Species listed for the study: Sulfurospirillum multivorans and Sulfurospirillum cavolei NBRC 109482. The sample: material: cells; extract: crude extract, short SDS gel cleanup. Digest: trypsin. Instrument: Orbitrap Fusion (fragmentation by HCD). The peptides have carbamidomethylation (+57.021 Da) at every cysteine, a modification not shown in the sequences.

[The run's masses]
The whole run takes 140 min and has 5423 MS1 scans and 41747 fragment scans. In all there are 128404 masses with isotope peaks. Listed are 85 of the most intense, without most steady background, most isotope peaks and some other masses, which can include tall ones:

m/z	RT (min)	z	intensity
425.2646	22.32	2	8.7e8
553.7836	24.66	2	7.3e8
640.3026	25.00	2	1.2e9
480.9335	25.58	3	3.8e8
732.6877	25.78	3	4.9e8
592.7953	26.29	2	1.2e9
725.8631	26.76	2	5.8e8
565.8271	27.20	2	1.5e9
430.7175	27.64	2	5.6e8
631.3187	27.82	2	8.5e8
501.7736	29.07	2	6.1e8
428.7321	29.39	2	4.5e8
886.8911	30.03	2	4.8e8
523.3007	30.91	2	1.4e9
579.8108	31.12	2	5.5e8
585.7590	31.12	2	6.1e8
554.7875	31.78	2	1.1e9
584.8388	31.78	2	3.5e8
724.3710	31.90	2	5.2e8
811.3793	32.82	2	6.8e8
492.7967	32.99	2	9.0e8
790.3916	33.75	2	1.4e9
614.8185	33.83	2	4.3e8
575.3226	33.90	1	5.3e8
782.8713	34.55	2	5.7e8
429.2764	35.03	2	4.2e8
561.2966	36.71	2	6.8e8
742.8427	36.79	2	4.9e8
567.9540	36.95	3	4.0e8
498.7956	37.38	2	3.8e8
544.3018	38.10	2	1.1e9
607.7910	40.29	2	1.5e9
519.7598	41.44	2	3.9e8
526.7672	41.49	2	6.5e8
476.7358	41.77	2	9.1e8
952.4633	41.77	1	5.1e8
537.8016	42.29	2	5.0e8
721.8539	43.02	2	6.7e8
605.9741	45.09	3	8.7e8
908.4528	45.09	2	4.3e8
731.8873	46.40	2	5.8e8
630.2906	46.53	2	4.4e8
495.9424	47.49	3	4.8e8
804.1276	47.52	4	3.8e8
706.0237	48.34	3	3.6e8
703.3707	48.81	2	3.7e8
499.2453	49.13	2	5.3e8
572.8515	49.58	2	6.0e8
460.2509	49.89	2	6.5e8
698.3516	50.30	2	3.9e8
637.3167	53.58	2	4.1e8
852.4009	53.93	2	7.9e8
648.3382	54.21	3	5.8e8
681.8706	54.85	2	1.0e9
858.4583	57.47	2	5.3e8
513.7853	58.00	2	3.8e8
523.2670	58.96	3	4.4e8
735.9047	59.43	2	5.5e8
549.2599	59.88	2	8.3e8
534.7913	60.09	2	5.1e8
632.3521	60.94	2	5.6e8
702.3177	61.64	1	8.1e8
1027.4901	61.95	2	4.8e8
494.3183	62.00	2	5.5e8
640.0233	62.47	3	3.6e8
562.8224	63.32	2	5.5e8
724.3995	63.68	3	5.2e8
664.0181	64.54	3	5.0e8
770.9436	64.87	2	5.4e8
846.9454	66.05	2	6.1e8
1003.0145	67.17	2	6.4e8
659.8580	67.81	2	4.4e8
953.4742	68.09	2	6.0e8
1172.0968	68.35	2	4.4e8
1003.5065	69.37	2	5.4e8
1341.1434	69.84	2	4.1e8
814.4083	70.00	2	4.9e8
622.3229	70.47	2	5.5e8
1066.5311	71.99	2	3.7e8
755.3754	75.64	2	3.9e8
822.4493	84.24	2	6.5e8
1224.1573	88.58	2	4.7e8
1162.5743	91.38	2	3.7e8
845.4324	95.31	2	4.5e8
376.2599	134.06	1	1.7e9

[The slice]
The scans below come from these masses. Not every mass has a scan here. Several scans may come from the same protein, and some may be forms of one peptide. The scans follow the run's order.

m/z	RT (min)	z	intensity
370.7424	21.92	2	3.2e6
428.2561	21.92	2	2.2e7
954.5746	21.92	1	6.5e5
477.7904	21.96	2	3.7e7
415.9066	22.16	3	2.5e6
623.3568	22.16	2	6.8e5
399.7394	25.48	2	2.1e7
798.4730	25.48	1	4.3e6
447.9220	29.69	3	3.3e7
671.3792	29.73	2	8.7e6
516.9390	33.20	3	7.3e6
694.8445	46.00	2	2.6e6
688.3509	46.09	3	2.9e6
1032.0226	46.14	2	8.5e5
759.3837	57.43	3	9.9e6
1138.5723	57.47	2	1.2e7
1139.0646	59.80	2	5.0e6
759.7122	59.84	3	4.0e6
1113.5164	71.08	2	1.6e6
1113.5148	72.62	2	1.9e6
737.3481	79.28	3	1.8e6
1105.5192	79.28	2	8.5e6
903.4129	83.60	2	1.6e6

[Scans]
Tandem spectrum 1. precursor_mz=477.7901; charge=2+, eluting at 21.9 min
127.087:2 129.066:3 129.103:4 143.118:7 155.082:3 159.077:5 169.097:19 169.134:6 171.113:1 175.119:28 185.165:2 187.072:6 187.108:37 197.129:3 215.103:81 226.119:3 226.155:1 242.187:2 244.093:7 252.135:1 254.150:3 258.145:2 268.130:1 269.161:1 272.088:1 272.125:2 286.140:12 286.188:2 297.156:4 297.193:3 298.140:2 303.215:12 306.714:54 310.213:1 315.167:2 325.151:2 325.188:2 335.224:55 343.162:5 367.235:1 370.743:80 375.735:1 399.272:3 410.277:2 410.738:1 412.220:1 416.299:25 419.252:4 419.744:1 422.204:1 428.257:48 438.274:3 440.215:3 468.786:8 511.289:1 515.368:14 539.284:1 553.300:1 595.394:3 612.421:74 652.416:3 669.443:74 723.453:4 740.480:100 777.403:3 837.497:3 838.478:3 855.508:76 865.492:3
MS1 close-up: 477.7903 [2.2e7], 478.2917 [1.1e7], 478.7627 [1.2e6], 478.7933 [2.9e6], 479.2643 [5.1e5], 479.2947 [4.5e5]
Peak labels: 127.087 GP-CO internal, 129.066 AG internal, 155.082 GP internal, 159.077 DA-CO internal, 169.134 PV-CO internal, 175.119 y1, 187.072 DA internal, 187.108 a2, 197.129 PV internal, 215.103 b2, 226.119 AGP internal, 242.187 LK internal, 244.093 DAG internal, 254.150 GPV internal, 258.145 a3, 268.130 b3-H2O, 286.140 b3, 286.188 y2-NH3, 303.215 y2, 306.714 y5(2+), 310.213 PVL internal, 315.167 a4, 325.151 b4-H2O, 325.188 AGPV internal, 335.224 y6(2+), 343.162 b4, 367.235 GPVL internal, 370.743 y7(2+), 399.272 y3-NH3, 412.220 a5, 416.299 y3, 419.252 y8-H2O(2+), 419.744 y8-NH3(2+), 422.204 b5-H2O, 428.257 y8(2+), 440.215 b5, 468.786 parent-H2O(2+), 511.289 a6, 515.368 y4, 539.284 b6, 595.394 y5-NH3, 612.421 y5, 652.416 y6-NH3, 669.443 y6, 723.453 y7-NH3, 740.480 y7, 837.497 y8-H2O, 838.478 y8-NH3, 855.508 y8
Best hit: VDAGPVLKR, probability 0.99

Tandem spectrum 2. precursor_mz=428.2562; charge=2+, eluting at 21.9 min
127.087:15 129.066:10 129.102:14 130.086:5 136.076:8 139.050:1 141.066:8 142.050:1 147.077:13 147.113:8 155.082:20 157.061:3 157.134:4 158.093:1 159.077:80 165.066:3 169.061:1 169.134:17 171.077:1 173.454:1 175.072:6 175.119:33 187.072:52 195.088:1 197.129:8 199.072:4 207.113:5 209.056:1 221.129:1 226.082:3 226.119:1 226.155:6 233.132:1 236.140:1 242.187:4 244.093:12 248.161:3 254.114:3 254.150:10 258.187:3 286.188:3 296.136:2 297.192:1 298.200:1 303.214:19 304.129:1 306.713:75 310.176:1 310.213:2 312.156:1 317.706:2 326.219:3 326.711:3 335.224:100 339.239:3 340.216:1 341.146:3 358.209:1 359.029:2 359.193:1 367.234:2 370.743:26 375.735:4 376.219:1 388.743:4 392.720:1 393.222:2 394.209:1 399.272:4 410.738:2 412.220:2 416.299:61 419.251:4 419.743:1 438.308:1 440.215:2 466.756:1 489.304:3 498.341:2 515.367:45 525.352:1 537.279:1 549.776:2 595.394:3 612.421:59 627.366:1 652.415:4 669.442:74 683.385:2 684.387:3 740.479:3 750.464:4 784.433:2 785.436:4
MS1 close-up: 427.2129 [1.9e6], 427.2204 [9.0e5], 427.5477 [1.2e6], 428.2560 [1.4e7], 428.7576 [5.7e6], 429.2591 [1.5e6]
Relative to scan 1, the neutral mass is about 99.07 Da lighter. The peaks in common include scan 1's y3, y4, y5, y5(2+), y6, y6(2+), y7 and y7(2+). Shifted by that mass: scan 1's b3 to 187.072 (b2 here), b4 to 244.093 (b3 here), b5 to 341.146 (b4 here), b6 to 440.215 (b5 here).
Peak labels: 127.087 GP-CO internal, 129.066 AG internal, 155.082 GP internal, 158.093 y1-NH3, 159.077 a2, 169.061 b2-H2O, 169.134 PV-CO internal, 175.119 y1, 187.072 b2, 197.129 PV internal, 226.082 b3-H2O, 226.119 AGP internal, 242.187 LK internal, 244.093 b3, 254.150 GPV internal, 258.187 y4(2+), 286.188 y2-NH3, 298.200 y5-NH3(2+), 303.214 y2, 306.713 y5(2+), 310.213 PVL internal, 326.711 y6-NH3(2+), 335.224 y6(2+), 341.146 b4, 367.234 GPVL internal, 370.743 y7(2+), 399.272 y3-NH3, 412.220 a5, 416.299 y3, 419.251 parent-H2O(2+), 419.743 parent-NH3(2+), 438.308 PVLK internal, 440.215 b5, 498.341 y4-NH3, 515.367 y4, 595.394 y5-NH3, 612.421 y5, 652.415 y6-NH3, 669.442 y6, 740.479 y7
Best hit: DAGPVLKR, probability 0.99

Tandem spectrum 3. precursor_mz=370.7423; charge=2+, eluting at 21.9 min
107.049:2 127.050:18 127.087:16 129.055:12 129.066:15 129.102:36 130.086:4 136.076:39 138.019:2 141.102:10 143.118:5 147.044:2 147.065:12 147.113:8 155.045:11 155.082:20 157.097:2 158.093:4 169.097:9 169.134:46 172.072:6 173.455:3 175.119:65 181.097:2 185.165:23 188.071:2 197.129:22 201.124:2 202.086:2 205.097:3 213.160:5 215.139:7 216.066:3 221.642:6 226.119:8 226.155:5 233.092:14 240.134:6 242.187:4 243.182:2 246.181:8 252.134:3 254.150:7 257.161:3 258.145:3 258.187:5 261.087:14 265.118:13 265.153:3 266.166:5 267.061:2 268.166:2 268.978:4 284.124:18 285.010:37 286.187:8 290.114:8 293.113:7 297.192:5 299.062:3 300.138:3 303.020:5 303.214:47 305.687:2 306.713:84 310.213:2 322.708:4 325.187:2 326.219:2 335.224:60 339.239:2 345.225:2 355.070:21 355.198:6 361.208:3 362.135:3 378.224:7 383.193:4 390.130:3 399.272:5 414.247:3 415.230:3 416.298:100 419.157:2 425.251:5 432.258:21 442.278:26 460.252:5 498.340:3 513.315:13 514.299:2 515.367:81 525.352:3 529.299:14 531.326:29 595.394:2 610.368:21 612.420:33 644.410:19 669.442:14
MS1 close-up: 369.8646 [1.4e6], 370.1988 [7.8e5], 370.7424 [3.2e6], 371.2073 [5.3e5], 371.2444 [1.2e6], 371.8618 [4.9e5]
Compared with scan 2, the neutral mass is about 115.03 Da lighter. The two peak together, so the shorter may have broken off the longer in the ion source. The peaks in common include scan 2's y2, y3, y4, y4(2+), y5, y5(2+), y6 and y6(2+). Shifted by that mass: scan 2's b3 to 129.066 (b2 here), b4 to 226.119 (b3 here), b5 to 325.187 (b4 here).
Peak labels: 127.087 GP-CO internal, 129.066 b2, 155.082 GP internal, 158.093 y1-NH3, 169.134 PV-CO internal, 175.119 y1, 185.165 VL-CO internal, 197.129 PV internal, 213.160 VL internal, 226.119 b3, 242.187 LK internal, 254.150 GPV internal, 258.187 y4(2+), 286.187 y2-NH3, 297.192 a4, 303.214 y2, 306.713 y5(2+), 310.213 PVL internal, 325.187 b4, 335.224 y6(2+), 399.272 y3-NH3, 416.298 y3, 498.340 y4-NH3, 515.367 y4, 595.394 y5-NH3, 612.420 y5, 669.442 y6
Best hit: AGPVLKR, probability 0.99

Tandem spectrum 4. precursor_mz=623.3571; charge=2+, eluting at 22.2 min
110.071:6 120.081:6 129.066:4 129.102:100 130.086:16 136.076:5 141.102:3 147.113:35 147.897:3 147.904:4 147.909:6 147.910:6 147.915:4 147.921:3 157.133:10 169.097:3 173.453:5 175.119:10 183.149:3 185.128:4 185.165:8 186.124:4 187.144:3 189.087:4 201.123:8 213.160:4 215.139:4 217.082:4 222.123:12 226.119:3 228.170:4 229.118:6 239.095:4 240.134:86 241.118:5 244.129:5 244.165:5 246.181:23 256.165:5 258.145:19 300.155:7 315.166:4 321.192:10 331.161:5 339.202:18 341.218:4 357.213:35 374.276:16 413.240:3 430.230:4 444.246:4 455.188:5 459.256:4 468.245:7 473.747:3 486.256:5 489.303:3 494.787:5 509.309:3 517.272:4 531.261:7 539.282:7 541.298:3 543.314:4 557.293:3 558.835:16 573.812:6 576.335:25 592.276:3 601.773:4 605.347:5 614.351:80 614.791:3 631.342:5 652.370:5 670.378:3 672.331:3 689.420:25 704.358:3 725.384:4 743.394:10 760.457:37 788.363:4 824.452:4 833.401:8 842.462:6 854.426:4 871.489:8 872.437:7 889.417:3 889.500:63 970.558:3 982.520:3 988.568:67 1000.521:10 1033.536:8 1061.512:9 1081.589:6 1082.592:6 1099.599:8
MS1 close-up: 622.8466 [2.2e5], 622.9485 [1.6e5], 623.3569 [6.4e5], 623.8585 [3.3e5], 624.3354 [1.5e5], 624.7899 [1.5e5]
Peak labels: 129.102 y1-H2O, 130.086 y1-NH3, 147.113 y1, 157.133 AL-CO internal, 185.128 AL internal, 201.123 LS internal, 228.170 y2-H2O, 229.118 VE internal, 240.134 b2-H2O, 241.118 b2-NH3, 244.129 DK internal, 246.181 y2, 258.145 b2, 300.155 VEA internal, 331.161 SDK internal, 339.202 b3-H2O, 357.213 b3, 374.276 y3, 413.240 VEAL internal, 430.230 SDKV internal, 444.246 LSDK internal, 468.245 b4-H2O, 486.256 b4, 489.303 y4, 494.787 y9(2+), 539.282 b5-H2O, 541.298 b10-H2O(2+), 557.293 b5, 558.835 y10(2+), 576.335 y5, 614.351 parent-H2O(2+), 652.370 b6-H2O, 670.378 b6, 689.420 y6, 760.457 y7, 854.426 b8-H2O, 871.489 y8-H2O, 872.437 b8, 889.500 y8, 970.558 y9-H2O, 982.520 b9-H2O, 988.568 y9, 1081.589 b10-H2O, 1082.592 b10-H2O isotope, 1099.599 b10
Best hit: EKVEALSDKVK, probability 0.99

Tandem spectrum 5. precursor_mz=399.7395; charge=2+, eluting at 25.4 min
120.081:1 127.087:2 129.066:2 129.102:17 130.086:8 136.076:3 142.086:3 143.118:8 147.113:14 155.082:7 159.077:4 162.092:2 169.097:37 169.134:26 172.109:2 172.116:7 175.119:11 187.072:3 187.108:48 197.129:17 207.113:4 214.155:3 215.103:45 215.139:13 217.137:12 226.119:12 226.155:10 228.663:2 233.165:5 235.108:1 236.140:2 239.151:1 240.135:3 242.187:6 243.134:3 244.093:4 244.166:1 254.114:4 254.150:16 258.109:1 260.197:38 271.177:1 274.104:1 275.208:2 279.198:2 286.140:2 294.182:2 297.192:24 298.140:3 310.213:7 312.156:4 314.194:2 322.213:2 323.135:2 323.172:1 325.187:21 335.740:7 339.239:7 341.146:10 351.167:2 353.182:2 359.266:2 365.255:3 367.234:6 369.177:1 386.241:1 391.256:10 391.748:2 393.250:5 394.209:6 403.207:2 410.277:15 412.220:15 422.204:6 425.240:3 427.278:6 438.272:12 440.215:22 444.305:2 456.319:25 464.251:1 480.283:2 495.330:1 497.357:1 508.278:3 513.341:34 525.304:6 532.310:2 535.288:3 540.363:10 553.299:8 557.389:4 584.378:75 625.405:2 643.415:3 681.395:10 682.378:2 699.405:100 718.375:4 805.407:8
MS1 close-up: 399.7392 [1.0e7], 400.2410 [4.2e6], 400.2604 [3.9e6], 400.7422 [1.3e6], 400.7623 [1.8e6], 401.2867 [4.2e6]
Relative to scan 1, this peptide measures about 156.10 Da lighter. Shared peaks include scan 1's b2, b3 and b5. Moved by the same mass, divided by the ion's charge: that scan's y2 to 147.113 (y1 here), y3 to 260.197 (y2 here), y4 to 359.266 (y3 here), y5 to 456.319 (y4 here), y5(2+) to 228.663 (y4(2+) here).
Peak labels: 127.087 GP-CO internal, 129.066 AG internal, 129.102 y1-H2O, 130.086 y1-NH3, 147.113 y1, 155.082 GP internal, 159.077 DA-CO internal, 169.134 PV-CO internal, 187.072 DA internal, 187.108 a2, 197.129 PV internal, 215.103 b2, 226.119 AGP internal, 228.663 y4(2+), 242.187 y2-H2O, 244.093 DAG internal, 254.150 GPV internal, 260.197 y2, 286.140 b3, 310.213 PVL internal, 325.187 AGPV internal, 341.146 DAGP internal, 359.266 y3, 367.234 GPVL internal, 412.220 a5, 422.204 b5-H2O, 440.215 b5, 456.319 y4, 513.341 y5, 584.378 y6, 681.395 y7-H2O, 682.378 y7-NH3, 699.405 y7
Best hit: VDAGPVLK, probability 0.99

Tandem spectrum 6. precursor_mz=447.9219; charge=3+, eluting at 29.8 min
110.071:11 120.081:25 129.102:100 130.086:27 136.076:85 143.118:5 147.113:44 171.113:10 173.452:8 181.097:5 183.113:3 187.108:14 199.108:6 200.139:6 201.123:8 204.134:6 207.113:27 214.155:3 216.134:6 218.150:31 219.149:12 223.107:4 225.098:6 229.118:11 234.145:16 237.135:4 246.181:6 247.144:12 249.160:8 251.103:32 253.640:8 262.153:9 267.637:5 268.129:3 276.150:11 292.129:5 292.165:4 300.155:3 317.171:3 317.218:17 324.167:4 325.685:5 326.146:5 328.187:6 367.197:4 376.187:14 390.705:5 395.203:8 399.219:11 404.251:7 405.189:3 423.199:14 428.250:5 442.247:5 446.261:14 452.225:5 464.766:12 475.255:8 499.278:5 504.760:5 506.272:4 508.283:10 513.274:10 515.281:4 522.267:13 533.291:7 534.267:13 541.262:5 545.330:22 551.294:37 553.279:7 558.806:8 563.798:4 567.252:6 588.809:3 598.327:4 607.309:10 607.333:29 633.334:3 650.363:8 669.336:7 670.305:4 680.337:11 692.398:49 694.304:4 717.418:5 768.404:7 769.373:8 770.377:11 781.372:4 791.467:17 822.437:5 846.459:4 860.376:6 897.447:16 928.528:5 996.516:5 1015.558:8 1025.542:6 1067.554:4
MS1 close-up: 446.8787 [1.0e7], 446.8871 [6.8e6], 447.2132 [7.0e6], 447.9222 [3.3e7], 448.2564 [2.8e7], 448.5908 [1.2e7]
Peak labels: 110.071 imm(H), 120.081 imm(F), 129.102 y1-H2O, 130.086 y1-NH3, 143.118 VA-CO internal, 147.113 y1, 171.113 VA internal, 199.108 b4-NH3(2+), 200.139 y2-H2O, 201.123 y2-NH3, 218.150 y2, 219.149 VF-CO internal, 225.098 SH internal, 229.118 VE internal, 237.135 HV internal, 247.144 VF internal, 267.637 b5-NH3(2+), 276.150 b5(2+), 300.155 EVA internal, 317.171 b6-NH3(2+), 317.218 y3, 324.167 SHV internal, 325.685 b6(2+), 326.146 TSH internal, 328.187 VEV internal, 376.187 FVE internal, 390.705 b7-NH3(2+), 399.219 b7(2+), 423.199 PTSH internal, 428.250 y4-H2O, 442.247 parent-NH3(3+), 446.261 y4, 464.766 y8(2+), 475.255 VFVE internal, 499.278 y9-H2O(2+), 504.760 b9-NH3(2+), 508.283 y9(2+), 513.274 b9(2+), 522.267 PTSHV internal, 534.267 b5-NH3, 545.330 y5, 551.294 b5, 558.806 y10(2+), 598.327 b11(2+), 607.333 y11(2+), 633.334 b6-NH3, 650.363 b6, 669.336 PTSHVF internal, 692.398 y6, 791.467 y7, 928.528 y8, 1015.558 y9, 1025.542 b9
Best hit: KPTSHVFVEVAK, probability 0.99
Likely also present: DYYKVESSYGK, charge 3, m/z 446.88; its peaks: 204.134 y2, 367.197 y3, 541.262 y5, 670.305 y6, 769.373 y7

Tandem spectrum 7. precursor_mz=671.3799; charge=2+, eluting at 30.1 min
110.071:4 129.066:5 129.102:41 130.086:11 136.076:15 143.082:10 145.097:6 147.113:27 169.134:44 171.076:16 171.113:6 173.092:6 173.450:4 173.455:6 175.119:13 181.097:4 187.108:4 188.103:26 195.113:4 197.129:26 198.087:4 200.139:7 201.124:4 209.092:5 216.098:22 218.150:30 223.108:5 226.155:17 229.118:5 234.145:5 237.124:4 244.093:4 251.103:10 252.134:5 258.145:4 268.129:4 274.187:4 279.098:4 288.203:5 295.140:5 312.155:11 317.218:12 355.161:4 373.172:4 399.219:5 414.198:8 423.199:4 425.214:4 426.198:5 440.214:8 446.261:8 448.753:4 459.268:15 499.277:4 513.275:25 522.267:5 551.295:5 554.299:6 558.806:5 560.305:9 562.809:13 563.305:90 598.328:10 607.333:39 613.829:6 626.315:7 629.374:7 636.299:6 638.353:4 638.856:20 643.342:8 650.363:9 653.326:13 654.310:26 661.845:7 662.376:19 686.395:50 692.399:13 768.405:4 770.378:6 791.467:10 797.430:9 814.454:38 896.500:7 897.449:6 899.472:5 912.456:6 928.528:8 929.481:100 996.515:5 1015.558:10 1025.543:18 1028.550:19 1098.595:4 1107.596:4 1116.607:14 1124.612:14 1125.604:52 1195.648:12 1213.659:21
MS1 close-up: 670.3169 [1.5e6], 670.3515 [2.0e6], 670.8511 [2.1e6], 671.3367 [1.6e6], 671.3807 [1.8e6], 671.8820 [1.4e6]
The same neutral mass as scan 6, at another charge and at about the same time. The peaks in common include that scan's y3, y4, y6, y7, y8, y9, y10(2+) and y11(2+).
Peak labels: 110.071 imm(H), 129.102 y1-H2O, 130.086 y1-NH3, 147.113 y1, 200.139 y2-H2O, 201.124 y2-NH3, 218.150 y2, 226.155 b2, 317.218 y3, 399.219 b7(2+), 423.199 PTSH internal, 425.214 TSHV internal, 446.261 y4, 448.753 b8(2+), 499.277 y9-H2O(2+), 513.275 b9(2+), 522.267 PTSHV internal, 551.295 b5, 554.299 b10-NH3(2+), 558.806 y10(2+), 562.809 b10(2+), 598.328 b11(2+), 607.333 y11(2+), 650.363 b6, 662.376 parent-H2O(2+), 692.399 y6, 791.467 y7, 797.430 b7, 896.500 b8, 928.528 y8, 1015.558 y9, 1025.543 b9, 1098.595 y10-H2O, 1116.607 y10, 1124.612 b10, 1195.648 b11, 1213.659 y11
Best hit: KPTSHVFVEVAK, probability 0.99

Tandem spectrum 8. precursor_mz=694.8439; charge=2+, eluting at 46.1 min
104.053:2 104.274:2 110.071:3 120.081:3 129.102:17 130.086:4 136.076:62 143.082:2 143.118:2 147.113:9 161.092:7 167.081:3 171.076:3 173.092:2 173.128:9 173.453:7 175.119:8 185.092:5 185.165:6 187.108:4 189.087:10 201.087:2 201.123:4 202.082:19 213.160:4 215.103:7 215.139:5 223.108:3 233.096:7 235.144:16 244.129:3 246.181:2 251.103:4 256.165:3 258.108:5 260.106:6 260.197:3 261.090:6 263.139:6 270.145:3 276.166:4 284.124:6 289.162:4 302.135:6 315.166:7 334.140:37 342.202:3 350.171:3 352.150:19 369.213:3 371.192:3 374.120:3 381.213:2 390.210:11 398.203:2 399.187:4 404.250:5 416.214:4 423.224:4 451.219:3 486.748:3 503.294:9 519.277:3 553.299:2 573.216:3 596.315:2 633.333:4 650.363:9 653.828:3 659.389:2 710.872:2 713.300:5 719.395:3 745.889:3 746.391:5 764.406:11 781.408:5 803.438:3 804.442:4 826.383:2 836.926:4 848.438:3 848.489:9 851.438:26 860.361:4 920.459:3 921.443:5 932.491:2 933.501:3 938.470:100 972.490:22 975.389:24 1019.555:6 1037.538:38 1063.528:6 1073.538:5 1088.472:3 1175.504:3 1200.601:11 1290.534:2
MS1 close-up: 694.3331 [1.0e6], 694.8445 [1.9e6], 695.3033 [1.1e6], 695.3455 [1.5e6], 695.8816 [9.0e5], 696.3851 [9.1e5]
Peak labels: 120.081 imm(F), 136.076 imm(Y), 161.092 a2, 171.076 b2-H2O, 175.119 y1, 187.108 VS internal, 189.087 b2, 202.082 SN internal, 215.139 LT internal, 223.108 SY-CO internal, 235.144 YV-CO internal, 251.103 SY internal, 263.139 YV internal, 289.162 y2, 334.140 b3-H2O, 350.171 SYV internal, 352.150 b3, 390.210 y3, 423.224 a4, 451.219 b4, 503.294 y4, 519.277 y9(2+), 633.333 y5-NH3, 650.363 y5, 746.391 y6-H2O, 764.406 y6, 851.438 y7, 920.459 y8-H2O, 921.443 y8-NH3, 938.470 y8, 1037.538 y9, 1200.601 y10
Best hit: TSYVSSNFLTNR, probability 0.99
Likely also present: AEGLGNPVVYVGSK, charge 2, m/z 695.37; its peaks: 147.113 y1, 201.087 b2, 258.108 b3, 371.192 b4, 553.299 y5, 848.489 y8, 1019.555 y10

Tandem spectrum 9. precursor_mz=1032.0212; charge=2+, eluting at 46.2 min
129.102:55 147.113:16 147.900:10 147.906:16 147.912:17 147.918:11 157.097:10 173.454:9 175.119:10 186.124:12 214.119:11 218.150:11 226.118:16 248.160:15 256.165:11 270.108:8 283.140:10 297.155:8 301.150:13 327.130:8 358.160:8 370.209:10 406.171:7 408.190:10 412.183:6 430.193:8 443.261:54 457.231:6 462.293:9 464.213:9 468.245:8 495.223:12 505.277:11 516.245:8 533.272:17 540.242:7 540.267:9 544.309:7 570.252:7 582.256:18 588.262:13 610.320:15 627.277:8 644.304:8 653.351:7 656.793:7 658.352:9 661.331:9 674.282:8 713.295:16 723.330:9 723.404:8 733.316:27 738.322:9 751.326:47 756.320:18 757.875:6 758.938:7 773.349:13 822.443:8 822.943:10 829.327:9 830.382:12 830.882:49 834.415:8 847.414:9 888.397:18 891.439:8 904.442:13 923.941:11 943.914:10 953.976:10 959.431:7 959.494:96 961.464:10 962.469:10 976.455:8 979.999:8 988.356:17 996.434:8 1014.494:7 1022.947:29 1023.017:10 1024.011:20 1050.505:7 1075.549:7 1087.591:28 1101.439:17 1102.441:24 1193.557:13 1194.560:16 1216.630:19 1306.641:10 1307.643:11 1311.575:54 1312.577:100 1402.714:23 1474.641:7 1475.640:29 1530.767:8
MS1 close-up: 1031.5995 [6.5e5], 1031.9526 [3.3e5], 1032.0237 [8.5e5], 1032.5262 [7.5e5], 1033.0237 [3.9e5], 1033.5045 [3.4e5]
Peak labels: 129.102 a2, 147.113 y1, 157.097 b2, 218.150 y2, 256.165 b3, 297.155 PQA internal, 370.209 b4, 406.171 NYQ internal, 443.261 y4, 505.277 a5, 516.245 b5-NH3, 533.272 b5, 544.309 y5, 644.304 b6-NH3, 658.352 y6, 661.331 b6, 830.382 b7-NH3, 847.414 b7, 904.442 y15(2+), 953.976 y16(2+), 959.431 b8-NH3, 959.494 y9, 976.455 b8, 1023.017 parent-H2O(2+), 1087.591 y10, 1216.630 y11, 1402.714 y12, 1530.767 y13
Best hit: GVVNYQWEKPGFNTPQAK, probability 0.99

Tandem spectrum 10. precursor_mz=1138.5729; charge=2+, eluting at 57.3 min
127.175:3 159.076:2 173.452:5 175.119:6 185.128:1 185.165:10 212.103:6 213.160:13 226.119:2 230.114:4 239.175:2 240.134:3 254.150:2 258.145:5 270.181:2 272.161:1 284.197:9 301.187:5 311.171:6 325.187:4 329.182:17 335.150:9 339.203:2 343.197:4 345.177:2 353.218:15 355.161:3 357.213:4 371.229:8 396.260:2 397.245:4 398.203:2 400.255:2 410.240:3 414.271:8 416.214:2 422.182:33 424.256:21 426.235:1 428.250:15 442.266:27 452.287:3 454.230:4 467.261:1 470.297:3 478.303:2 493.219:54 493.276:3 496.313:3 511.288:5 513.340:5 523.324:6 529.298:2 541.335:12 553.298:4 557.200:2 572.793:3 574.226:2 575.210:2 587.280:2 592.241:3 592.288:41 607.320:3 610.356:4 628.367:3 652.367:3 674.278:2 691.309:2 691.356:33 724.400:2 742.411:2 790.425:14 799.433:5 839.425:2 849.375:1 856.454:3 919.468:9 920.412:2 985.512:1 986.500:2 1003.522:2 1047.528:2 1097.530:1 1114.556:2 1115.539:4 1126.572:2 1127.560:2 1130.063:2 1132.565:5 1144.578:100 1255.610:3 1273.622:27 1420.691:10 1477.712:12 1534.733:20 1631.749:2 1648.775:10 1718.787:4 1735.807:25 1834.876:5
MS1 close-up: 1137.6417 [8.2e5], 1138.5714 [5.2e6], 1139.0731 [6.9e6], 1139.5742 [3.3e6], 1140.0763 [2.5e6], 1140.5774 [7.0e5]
Peak labels: 159.076 AS internal, 175.119 y1, 185.128 IA internal, 185.165 a2, 212.103 ASA-H2O internal, 213.160 b2, 226.119 PQ internal, 230.114 ASA internal, 240.134 SAV-H2O internal, 254.150 IAS-H2O internal, 258.145 SAV internal, 270.181 VVA internal, 272.161 IAS internal, 284.197 b3, 329.182 ASAV internal, 335.150 y2, 343.197 IASA internal, 345.177 SAVS internal, 353.218 b4-H2O, 355.161 EPQ internal, 357.213 VVAS internal, 371.229 b4, 414.271 a5, 422.182 y3, 424.256 b5-H2O, 442.266 b5, 454.230 PQEV internal, 493.219 y4, 513.340 a6, 523.324 b6-H2O, 541.335 b6, 553.298 PQEVV internal, 592.288 y5, 610.356 b7-H2O, 628.367 b7, 652.367 PQEVVV internal, 691.356 y6, 724.400 b8-H2O, 742.411 b8, 790.425 y7, 799.433 b9, 839.425 b10-NH3, 856.454 b10, 919.468 y8, 985.512 b11-H2O, 986.500 b11-NH3, 1003.522 b11, 1047.528 y9, 1114.556 b12-H2O, 1115.539 b12-NH3, 1126.572 y10-H2O, 1127.560 y10-NH3, 1130.063 parent-NH3(2+), 1132.565 b12, 1144.578 y10, 1255.610 y11-H2O, 1273.622 y11, 1420.691 y12, 1477.712 y13, 1534.733 y14, 1631.749 y15-NH3, 1648.775 y15, 1718.787 y16-NH3, 1735.807 y16, 1834.876 y17
Best hit: VIASAVSNGGFEPQEVVVASCR, probability 0.99

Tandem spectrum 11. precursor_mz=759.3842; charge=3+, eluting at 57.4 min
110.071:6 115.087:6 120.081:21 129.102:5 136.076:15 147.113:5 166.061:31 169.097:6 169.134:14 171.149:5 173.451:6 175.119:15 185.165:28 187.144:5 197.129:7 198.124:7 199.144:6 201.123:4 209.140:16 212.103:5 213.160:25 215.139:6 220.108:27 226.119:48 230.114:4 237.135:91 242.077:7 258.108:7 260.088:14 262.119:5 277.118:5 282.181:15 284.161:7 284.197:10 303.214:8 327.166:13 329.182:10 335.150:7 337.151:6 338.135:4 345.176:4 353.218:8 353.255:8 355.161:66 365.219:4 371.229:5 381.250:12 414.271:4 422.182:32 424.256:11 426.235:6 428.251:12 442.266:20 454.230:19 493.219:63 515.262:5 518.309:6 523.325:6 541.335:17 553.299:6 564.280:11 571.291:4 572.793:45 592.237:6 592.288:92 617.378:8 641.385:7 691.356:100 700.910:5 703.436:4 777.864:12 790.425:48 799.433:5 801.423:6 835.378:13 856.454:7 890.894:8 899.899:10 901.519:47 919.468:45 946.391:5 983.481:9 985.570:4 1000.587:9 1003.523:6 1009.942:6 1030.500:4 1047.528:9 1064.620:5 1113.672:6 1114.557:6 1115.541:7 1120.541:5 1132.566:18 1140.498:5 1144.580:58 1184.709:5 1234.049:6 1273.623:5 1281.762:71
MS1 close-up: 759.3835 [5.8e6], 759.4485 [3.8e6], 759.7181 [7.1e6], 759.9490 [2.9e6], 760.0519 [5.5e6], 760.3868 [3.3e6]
The same neutral mass as scan 10, at another charge and at about the same time. Shared peaks include scan 10's y4, y5, y6, y7, y8, y9, y10 and y11.
Peak labels: 120.081 imm(F), 171.149 VV-CO internal, 175.119 y1, 185.165 a2, 198.124 PQ-CO internal, 199.144 VV internal, 212.103 ASA-H2O internal, 213.160 b2, 226.119 PQ internal, 230.114 ASA internal, 258.108 QE internal, 262.119 GGF internal, 277.118 FE internal, 284.197 b3, 329.182 ASAV internal, 335.150 y2, 337.151 EPQ-H2O internal, 345.176 SAVS internal, 353.218 b4-H2O, 355.161 EPQ internal, 371.229 b4, 414.271 a5, 422.182 y3, 424.256 b5-H2O, 442.266 b5, 454.230 PQEV internal, 493.219 y4, 515.262 y9-H2O(2+), 523.325 b6-H2O, 541.335 b6, 553.299 PQEVV internal, 564.280 y10-NH3(2+), 572.793 y10(2+), 592.288 y5, 691.356 y6, 790.425 y7, 799.433 b9, 856.454 b10, 919.468 y8, 1003.523 b11, 1030.500 y9-NH3, 1047.528 y9, 1114.557 b12-H2O, 1115.541 b12-NH3, 1132.566 b12, 1144.580 y10, 1273.623 y11
Best hit: VIASAVSNGGFEPQEVVVASCR, probability 0.99

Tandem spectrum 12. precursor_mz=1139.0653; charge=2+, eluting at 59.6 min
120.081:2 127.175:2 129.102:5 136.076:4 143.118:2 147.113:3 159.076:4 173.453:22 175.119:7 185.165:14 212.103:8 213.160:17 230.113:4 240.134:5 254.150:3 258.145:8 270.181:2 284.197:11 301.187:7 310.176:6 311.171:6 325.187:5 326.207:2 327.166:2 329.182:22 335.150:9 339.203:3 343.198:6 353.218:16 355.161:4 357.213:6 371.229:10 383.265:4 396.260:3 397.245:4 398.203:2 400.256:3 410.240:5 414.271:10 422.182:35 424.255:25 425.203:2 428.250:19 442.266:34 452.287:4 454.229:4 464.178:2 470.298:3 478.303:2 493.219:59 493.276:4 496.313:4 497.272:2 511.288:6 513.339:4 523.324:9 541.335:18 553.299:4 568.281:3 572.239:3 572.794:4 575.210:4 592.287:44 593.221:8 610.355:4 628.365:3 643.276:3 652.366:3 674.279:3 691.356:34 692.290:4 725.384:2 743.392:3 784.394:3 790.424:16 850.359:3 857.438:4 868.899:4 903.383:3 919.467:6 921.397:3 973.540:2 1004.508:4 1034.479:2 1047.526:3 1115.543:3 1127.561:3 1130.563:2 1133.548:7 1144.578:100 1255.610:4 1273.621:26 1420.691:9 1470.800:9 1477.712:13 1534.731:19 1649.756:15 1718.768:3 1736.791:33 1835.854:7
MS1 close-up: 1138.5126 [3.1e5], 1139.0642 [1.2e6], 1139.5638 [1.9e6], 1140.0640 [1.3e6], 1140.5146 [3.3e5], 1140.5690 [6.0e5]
Against scan 10, this peptide measures about 0.98 Da heavier. Shared peaks include that scan's y7, y8, y9, y10, y11, y12, y13 and y14. Moved by the same mass: scan 10's b8 to 743.392, b10 to 857.438, b11 to 1004.508, b12 to 1133.548, y15 to 1649.756.
Peak labels: 120.081 imm(F), 159.076 AS internal, 175.119 y1, 185.165 a2, 212.103 ASA-H2O internal, 213.160 b2, 230.113 ASA internal, 240.134 SAV-H2O internal, 258.145 SAV internal, 270.181 VVA internal, 284.197 b3, 329.182 ASAV internal, 335.150 y2, 343.198 IASA internal, 353.218 b4-H2O, 355.161 EPQ internal, 357.213 VVAS internal, 371.229 b4, 414.271 a5, 422.182 y3, 424.255 b5-H2O, 442.266 b5, 454.229 PQEV internal, 493.219 y4, 513.339 a6, 523.324 b6-H2O, 541.335 b6, 553.299 PQEVV internal, 592.287 y5, 610.355 b7-H2O, 628.365 b7, 652.366 PQEVVV internal, 691.356 y6, 725.384 b8-H2O, 743.392 b8, 790.424 y7, 857.438 b10, 868.899 y16(2+), 919.467 y8, 1004.508 b11, 1047.526 y9, 1115.543 b12-H2O, 1127.561 y10-NH3, 1133.548 b12, 1144.578 y10, 1255.610 y11-H2O, 1273.621 y11, 1420.691 y12, 1477.712 y13, 1534.731 y14, 1649.756 y15, 1718.768 y16-H2O, 1736.791 y16, 1835.854 y17
Best hit: VIASAVSN(+0.98)GGFEPQEVVVASCR, probability 0.99

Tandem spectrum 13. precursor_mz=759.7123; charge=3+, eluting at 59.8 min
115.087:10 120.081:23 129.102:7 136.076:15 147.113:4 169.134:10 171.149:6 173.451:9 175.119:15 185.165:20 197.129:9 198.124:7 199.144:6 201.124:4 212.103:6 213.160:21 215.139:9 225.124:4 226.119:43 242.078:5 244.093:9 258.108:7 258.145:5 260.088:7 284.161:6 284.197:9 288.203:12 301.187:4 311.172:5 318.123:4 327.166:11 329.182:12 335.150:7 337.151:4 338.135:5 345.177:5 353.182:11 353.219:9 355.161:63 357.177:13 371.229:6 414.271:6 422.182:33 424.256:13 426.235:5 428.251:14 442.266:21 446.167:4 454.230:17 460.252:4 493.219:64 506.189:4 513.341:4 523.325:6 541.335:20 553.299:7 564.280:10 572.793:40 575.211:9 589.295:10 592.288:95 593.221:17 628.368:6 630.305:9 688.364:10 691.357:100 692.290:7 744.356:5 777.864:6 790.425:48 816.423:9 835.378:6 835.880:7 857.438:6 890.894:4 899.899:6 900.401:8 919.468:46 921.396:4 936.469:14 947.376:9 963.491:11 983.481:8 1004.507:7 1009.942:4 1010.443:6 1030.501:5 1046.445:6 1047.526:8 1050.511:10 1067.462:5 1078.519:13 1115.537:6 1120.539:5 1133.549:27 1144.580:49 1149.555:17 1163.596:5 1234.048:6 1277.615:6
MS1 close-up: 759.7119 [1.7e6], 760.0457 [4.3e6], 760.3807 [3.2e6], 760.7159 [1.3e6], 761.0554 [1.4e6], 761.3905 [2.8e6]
Same neutral mass as scan 12, at another charge and at about the same time. Recurring here: scan 12's y3, y4, y5, y6, y7, y8, y9 and y10.
Peak labels: 120.081 imm(F), 171.149 VV-CO internal, 175.119 y1, 185.165 a2, 198.124 PQ-CO internal, 199.144 VV internal, 213.160 b2, 226.119 PQ internal, 242.078 SN(+0.98)G-H2O internal, 258.108 QE internal, 258.145 SAV internal, 260.088 SN(+0.98)G internal, 284.197 b3, 318.123 y2-NH3, 329.182 ASAV internal, 335.150 y2, 337.151 EPQ-H2O internal, 345.177 SAVS internal, 353.219 b4-H2O, 355.161 EPQ internal, 357.177 QEV internal, 371.229 b4, 414.271 a5, 422.182 y3, 424.256 b5-H2O, 442.266 b5, 454.230 PQEV internal, 493.219 y4, 513.341 a6, 523.325 b6-H2O, 541.335 b6, 553.299 PQEVV internal, 564.280 y10-NH3(2+), 572.793 y10(2+), 592.288 y5, 628.368 b7, 691.357 y6, 790.425 y7, 857.438 b10, 919.468 y8, 1004.507 b11, 1030.501 y9-NH3, 1047.526 y9, 1115.537 b12-H2O, 1133.549 b12, 1144.580 y10
Best hit: VIASAVSN(+0.98)GGFEPQEVVVASCR, probability 0.95

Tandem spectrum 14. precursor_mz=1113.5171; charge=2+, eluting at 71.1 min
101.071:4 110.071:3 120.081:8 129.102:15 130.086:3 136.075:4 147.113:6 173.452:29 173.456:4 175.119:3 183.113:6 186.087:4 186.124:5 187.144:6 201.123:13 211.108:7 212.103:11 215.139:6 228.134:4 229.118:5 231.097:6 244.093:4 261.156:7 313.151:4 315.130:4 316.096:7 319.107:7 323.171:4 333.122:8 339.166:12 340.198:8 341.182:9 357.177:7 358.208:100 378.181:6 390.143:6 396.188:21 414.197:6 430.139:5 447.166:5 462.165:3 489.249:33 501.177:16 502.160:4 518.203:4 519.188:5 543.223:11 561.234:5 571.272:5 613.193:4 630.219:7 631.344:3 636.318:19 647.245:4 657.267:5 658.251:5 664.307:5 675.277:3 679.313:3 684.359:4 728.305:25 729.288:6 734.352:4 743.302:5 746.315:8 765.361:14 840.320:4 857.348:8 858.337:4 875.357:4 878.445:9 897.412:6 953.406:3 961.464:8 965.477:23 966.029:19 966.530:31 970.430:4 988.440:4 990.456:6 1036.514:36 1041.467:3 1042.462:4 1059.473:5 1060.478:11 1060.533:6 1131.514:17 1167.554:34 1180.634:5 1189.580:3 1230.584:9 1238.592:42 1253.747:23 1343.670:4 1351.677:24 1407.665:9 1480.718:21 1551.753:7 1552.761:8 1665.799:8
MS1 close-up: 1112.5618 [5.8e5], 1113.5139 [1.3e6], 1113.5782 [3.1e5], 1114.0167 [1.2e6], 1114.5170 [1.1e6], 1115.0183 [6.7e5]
Peak labels: 101.071 imm(Q), 120.081 imm(F), 129.102 y1-H2O, 130.086 y1-NH3, 147.113 y1, 186.087 QG internal, 201.123 a2, 211.108 b2-H2O, 212.103 PN internal, 228.134 VQ internal, 229.118 b2, 261.156 y2, 315.130 NAE internal, 319.107 GM(+15.99)N internal, 333.122 QGM(+15.99) internal, 339.166 b3-H2O, 340.198 y3-H2O, 341.182 y3-NH3, 357.177 b3, 358.208 y3, 390.143 GM(+15.99)NA internal, 396.188 b4-H2O, 414.197 b4, 447.166 QGM(+15.99)N internal, 462.165 M(+15.99)NAE internal, 489.249 y4, 543.223 b5-H2O, 561.234 b5, 636.318 y5, 657.267 b6-H2O, 658.251 b6-NH3, 675.277 b6, 728.305 b7-H2O, 729.288 b7-NH3, 746.315 b7, 765.361 y6, 857.348 b8-H2O, 858.337 b8-NH3, 875.357 b8, 878.445 y7, 965.477 y8, 970.430 b9-H2O, 988.440 b9, 990.456 y18-H2O(2+), 1036.514 y9, 1041.467 b10-H2O, 1042.462 b10-H2O isotope, 1059.473 b10, 1167.554 y10, 1238.592 y11, 1351.677 y12, 1480.718 y13, 1551.753 y14, 1552.761 y14 isotope, 1665.799 y15
Best hit: EVQGM(+15.99)NAELAMASLEFMPNK, probability 0.99

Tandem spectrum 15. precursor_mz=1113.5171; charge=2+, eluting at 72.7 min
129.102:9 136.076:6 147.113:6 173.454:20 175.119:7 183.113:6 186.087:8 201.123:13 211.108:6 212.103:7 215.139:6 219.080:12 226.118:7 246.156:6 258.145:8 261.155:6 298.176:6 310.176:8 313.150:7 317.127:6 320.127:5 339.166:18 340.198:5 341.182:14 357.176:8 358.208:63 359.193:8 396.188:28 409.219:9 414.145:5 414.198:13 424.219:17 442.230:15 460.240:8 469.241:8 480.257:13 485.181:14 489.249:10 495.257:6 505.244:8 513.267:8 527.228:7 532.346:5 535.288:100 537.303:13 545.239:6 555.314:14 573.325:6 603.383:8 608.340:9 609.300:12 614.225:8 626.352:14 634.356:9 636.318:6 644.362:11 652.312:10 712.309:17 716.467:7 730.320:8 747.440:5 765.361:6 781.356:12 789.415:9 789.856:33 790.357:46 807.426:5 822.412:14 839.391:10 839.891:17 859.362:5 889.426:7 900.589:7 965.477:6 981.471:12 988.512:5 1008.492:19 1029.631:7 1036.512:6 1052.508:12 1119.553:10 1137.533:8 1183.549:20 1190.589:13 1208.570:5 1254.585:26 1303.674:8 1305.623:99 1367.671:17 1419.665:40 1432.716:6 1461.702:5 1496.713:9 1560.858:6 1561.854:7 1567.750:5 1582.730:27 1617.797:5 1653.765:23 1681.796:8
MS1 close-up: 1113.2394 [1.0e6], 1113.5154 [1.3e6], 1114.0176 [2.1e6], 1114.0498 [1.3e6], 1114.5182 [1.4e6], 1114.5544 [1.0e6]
The same precursor as scan 14, but 2 min later. A modification may sit on another residue here, which would move the fragments between the two sites. The peaks in common include scan 14's b3, b4, y1, y2 and y3.
Peak labels: 129.102 y1-H2O, 147.113 y1, 201.123 a2, 211.108 b2-H2O, 261.155 y2, 317.127 QGM internal, 339.166 b3-H2O, 340.198 y3-H2O, 341.182 y3-NH3, 357.176 b3, 358.208 y3, 396.188 b4-H2O, 414.198 b4, 505.244 y4, 527.228 b5-H2O, 545.239 b5, 652.312 y5, 712.309 b7-H2O, 730.320 b7, 781.356 y6, 859.362 b8, 981.471 y8, 988.512 y9-CH4SO, 1052.508 y9, 1119.553 y10-CH4SO, 1183.549 y10, 1190.589 y11-CH4SO, 1254.585 y11, 1303.674 y12-CH4SO, 1367.671 y12, 1432.716 y13-CH4SO, 1496.713 y13, 1567.750 y14, 1681.796 y15
Best hit: EVQGMNAELAMASLEFM(+15.99)PNK, probability 0.80; or EVQGMNAELAM(+15.99)ASLEFMPNK, probability 0.20
Too few site-determining ions to place the modification firmly.
Likely also present: SGITTLAYNPAEWNVEAYAR, charge 2, m/z 1113.55; its peaks: 175.119 y1, 246.156 y2, 258.145 b3, 359.193 b4, 409.219 y3, 460.240 b5, 480.257 y4, 573.325 b6, 609.300 y5, 644.362 b7, 807.426 b8, 822.412 y7, 1008.492 y8, 1137.533 y9, 1208.570 y10, 1305.623 y11, 1419.665 y12, 1582.730 y13, 1617.797 b15, 1653.765 y14

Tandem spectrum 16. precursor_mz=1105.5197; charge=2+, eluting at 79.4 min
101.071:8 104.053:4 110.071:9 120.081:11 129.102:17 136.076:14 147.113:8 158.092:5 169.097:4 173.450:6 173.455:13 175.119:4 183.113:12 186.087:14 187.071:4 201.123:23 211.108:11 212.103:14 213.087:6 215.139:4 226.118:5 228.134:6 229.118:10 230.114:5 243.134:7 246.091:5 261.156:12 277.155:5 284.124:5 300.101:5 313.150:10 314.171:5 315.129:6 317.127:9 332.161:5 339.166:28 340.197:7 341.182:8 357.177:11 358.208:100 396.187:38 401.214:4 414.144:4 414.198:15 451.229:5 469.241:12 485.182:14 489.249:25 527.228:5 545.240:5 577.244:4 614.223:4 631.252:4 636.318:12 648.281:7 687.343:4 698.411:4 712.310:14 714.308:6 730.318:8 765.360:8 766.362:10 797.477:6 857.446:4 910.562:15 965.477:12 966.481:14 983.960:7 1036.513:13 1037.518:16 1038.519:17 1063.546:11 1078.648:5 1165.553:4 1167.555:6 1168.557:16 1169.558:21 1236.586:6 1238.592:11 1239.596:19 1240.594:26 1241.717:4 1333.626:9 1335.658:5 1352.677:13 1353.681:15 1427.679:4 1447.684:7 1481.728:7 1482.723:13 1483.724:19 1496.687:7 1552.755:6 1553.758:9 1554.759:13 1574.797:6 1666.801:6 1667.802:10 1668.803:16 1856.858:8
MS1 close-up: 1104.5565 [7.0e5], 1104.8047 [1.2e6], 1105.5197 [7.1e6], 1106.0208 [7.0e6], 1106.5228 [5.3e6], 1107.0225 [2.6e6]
Compared with scan 14, the neutral mass is about 15.99 Da lighter. Shared peaks include scan 14's y3, y4, y5, y6, y8, y9, y10 and y11. Shifted by that mass: scan 14's b5 to 545.240, b7 to 730.318.
Peak labels: 101.071 imm(Q), 104.053 imm(M), 120.081 imm(F), 129.102 y1-H2O, 147.113 y1, 201.123 a2, 211.108 b2-H2O, 229.118 b2, 261.156 y2, 314.171 AEL internal, 315.129 NAE internal, 317.127 QGM internal, 339.166 b3-H2O, 340.197 y3-H2O, 341.182 y3-NH3, 357.177 b3, 358.208 y3, 396.187 b4-H2O, 414.198 b4, 489.249 y4, 527.228 b5-H2O, 545.240 b5, 636.318 y5, 712.310 b7-H2O, 730.318 b7, 765.360 y6, 965.477 y8, 966.481 y8 isotope, 1036.513 y9, 1037.518 y9 isotope, 1038.519 y9 2nd isotope, 1167.555 y10, 1238.592 y11
Best hit: EVQGMNAELAMASLEFMPNK, probability 0.99

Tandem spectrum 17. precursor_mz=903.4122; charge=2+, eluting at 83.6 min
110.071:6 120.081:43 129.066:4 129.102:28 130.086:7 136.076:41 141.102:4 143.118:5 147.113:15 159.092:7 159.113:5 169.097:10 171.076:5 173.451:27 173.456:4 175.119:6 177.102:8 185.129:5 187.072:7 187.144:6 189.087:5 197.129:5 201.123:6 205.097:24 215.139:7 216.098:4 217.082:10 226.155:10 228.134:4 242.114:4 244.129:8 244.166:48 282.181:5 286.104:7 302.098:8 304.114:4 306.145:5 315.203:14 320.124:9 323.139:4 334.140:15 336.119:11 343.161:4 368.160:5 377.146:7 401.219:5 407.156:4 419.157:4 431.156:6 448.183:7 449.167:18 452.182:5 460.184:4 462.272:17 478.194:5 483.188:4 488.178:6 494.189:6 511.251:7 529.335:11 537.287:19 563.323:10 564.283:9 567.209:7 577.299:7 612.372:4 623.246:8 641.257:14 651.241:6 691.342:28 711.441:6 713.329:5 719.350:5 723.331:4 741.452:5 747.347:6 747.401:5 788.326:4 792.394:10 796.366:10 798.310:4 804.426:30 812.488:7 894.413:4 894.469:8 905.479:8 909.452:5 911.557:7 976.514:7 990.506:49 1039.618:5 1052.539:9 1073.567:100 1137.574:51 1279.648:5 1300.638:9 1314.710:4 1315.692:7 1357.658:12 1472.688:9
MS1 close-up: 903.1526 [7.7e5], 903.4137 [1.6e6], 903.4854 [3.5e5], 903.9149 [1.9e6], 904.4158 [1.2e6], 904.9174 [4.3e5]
Peak labels: 120.081 imm(F), 129.102 y1-H2O, 130.086 y1-NH3, 136.076 imm(Y), 141.102 AP-CO internal, 147.113 y1, 159.092 imm(W), 169.097 AP internal, 177.102 a2, 187.072 GE internal, 205.097 b2, 226.155 y2-H2O, 228.134 IN internal, 244.166 y2, 302.098 GED internal, 306.145 a3, 315.203 y3, 334.140 b3, 336.119 DGY internal, 343.161 IND internal, 368.160 GYF internal, 377.146 NDF internal, 431.156 b4-H2O, 448.183 NDFA internal, 449.167 b4, 462.272 y4, 483.188 DGYF internal, 488.178 b5-H2O, 577.299 y5, 651.241 b6-H2O, 691.342 y6, 798.310 b7-H2O, 804.426 y7, 894.413 parent-H2O(2+), 990.506 y8, 1137.574 y9, 1300.638 y10, 1357.658 y11, 1472.688 y12
Best hit: FGEDGYFWINDFAPK, probability 0.99
Likely also present: SSYSAGAVTVDKLLAAVPAINDMATIK, charge 3, m/z 902.82; its peaks: 563.323 y5, 723.331 b8, 792.394 y7, 905.479 y8, 976.514 y9, 1073.567 y10, 1279.648 b13, 1314.710 y13

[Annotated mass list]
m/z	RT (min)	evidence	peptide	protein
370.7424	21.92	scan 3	AGPVLKR	rplV
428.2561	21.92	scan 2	DAGPVLKR	rplV
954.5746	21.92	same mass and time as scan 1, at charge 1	VDAGPVLKR	rplV
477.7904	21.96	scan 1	VDAGPVLKR	rplV
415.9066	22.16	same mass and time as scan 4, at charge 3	EKVEALSDKVK	Methyl-accepting chemotaxis protein (A0AA86AKA8)
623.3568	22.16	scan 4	EKVEALSDKVK	Methyl-accepting chemotaxis protein (A0AA86AKA8)
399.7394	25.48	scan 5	VDAGPVLK	rplV
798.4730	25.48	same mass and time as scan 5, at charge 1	VDAGPVLK	rplV
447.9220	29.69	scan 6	KPTSHVFVEVAK	rplV
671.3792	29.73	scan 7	KPTSHVFVEVAK	rplV
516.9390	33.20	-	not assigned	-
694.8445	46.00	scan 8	TSYVSSNFLTNR	Methyl-accepting chemotaxis protein (A0AA86AKA8)
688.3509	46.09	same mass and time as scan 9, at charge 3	GVVNYQWEKPGFNTPQAK	Methyl-accepting chemotaxis protein (A0AA86AKA8)
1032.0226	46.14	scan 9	GVVNYQWEKPGFNTPQAK	Methyl-accepting chemotaxis protein (A0AA86AKA8)
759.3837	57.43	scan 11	VIASAVSNGGFEPQEVVVASCR	rplV
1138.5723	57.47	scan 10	VIASAVSNGGFEPQEVVVASCR	rplV
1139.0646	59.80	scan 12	VIASAVSN(+0.98)GGFEPQEVVVASCR	rplV
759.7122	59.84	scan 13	VIASAVSN(+0.98)GGFEPQEVVVASCR	rplV
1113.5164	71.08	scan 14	EVQGM(+15.99)NAELAMASLEFMPNK	rplV
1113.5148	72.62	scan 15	EVQGMNAELAMASLEFM(+15.99)PNK (site uncertain)	rplV
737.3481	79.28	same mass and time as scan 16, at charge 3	EVQGMNAELAMASLEFMPNK	rplV
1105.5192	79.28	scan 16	EVQGMNAELAMASLEFMPNK	rplV
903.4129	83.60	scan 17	FGEDGYFWINDFAPK	Methyl-accepting chemotaxis protein (A0AA86AKA8)

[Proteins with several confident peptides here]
- Scans 1, 2, 3, 5, 6, 7, 10, 11, 12, 13, 14, 15 and 16: 7 peptides of Large ribosomal subunit protein uL22 (rplV, A0AA86AN90). These scans cover residues 22-41, 49-79 and 93-104 of its 110 residues.
- Scans 4, 8, 9 and 17: 4 peptides of Methyl-accepting chemotaxis protein (SMUL_0831, A0AA86AKA8). These scans cover residues 51-61, 102-116, 156-173 and 322-333 of its 567 residues.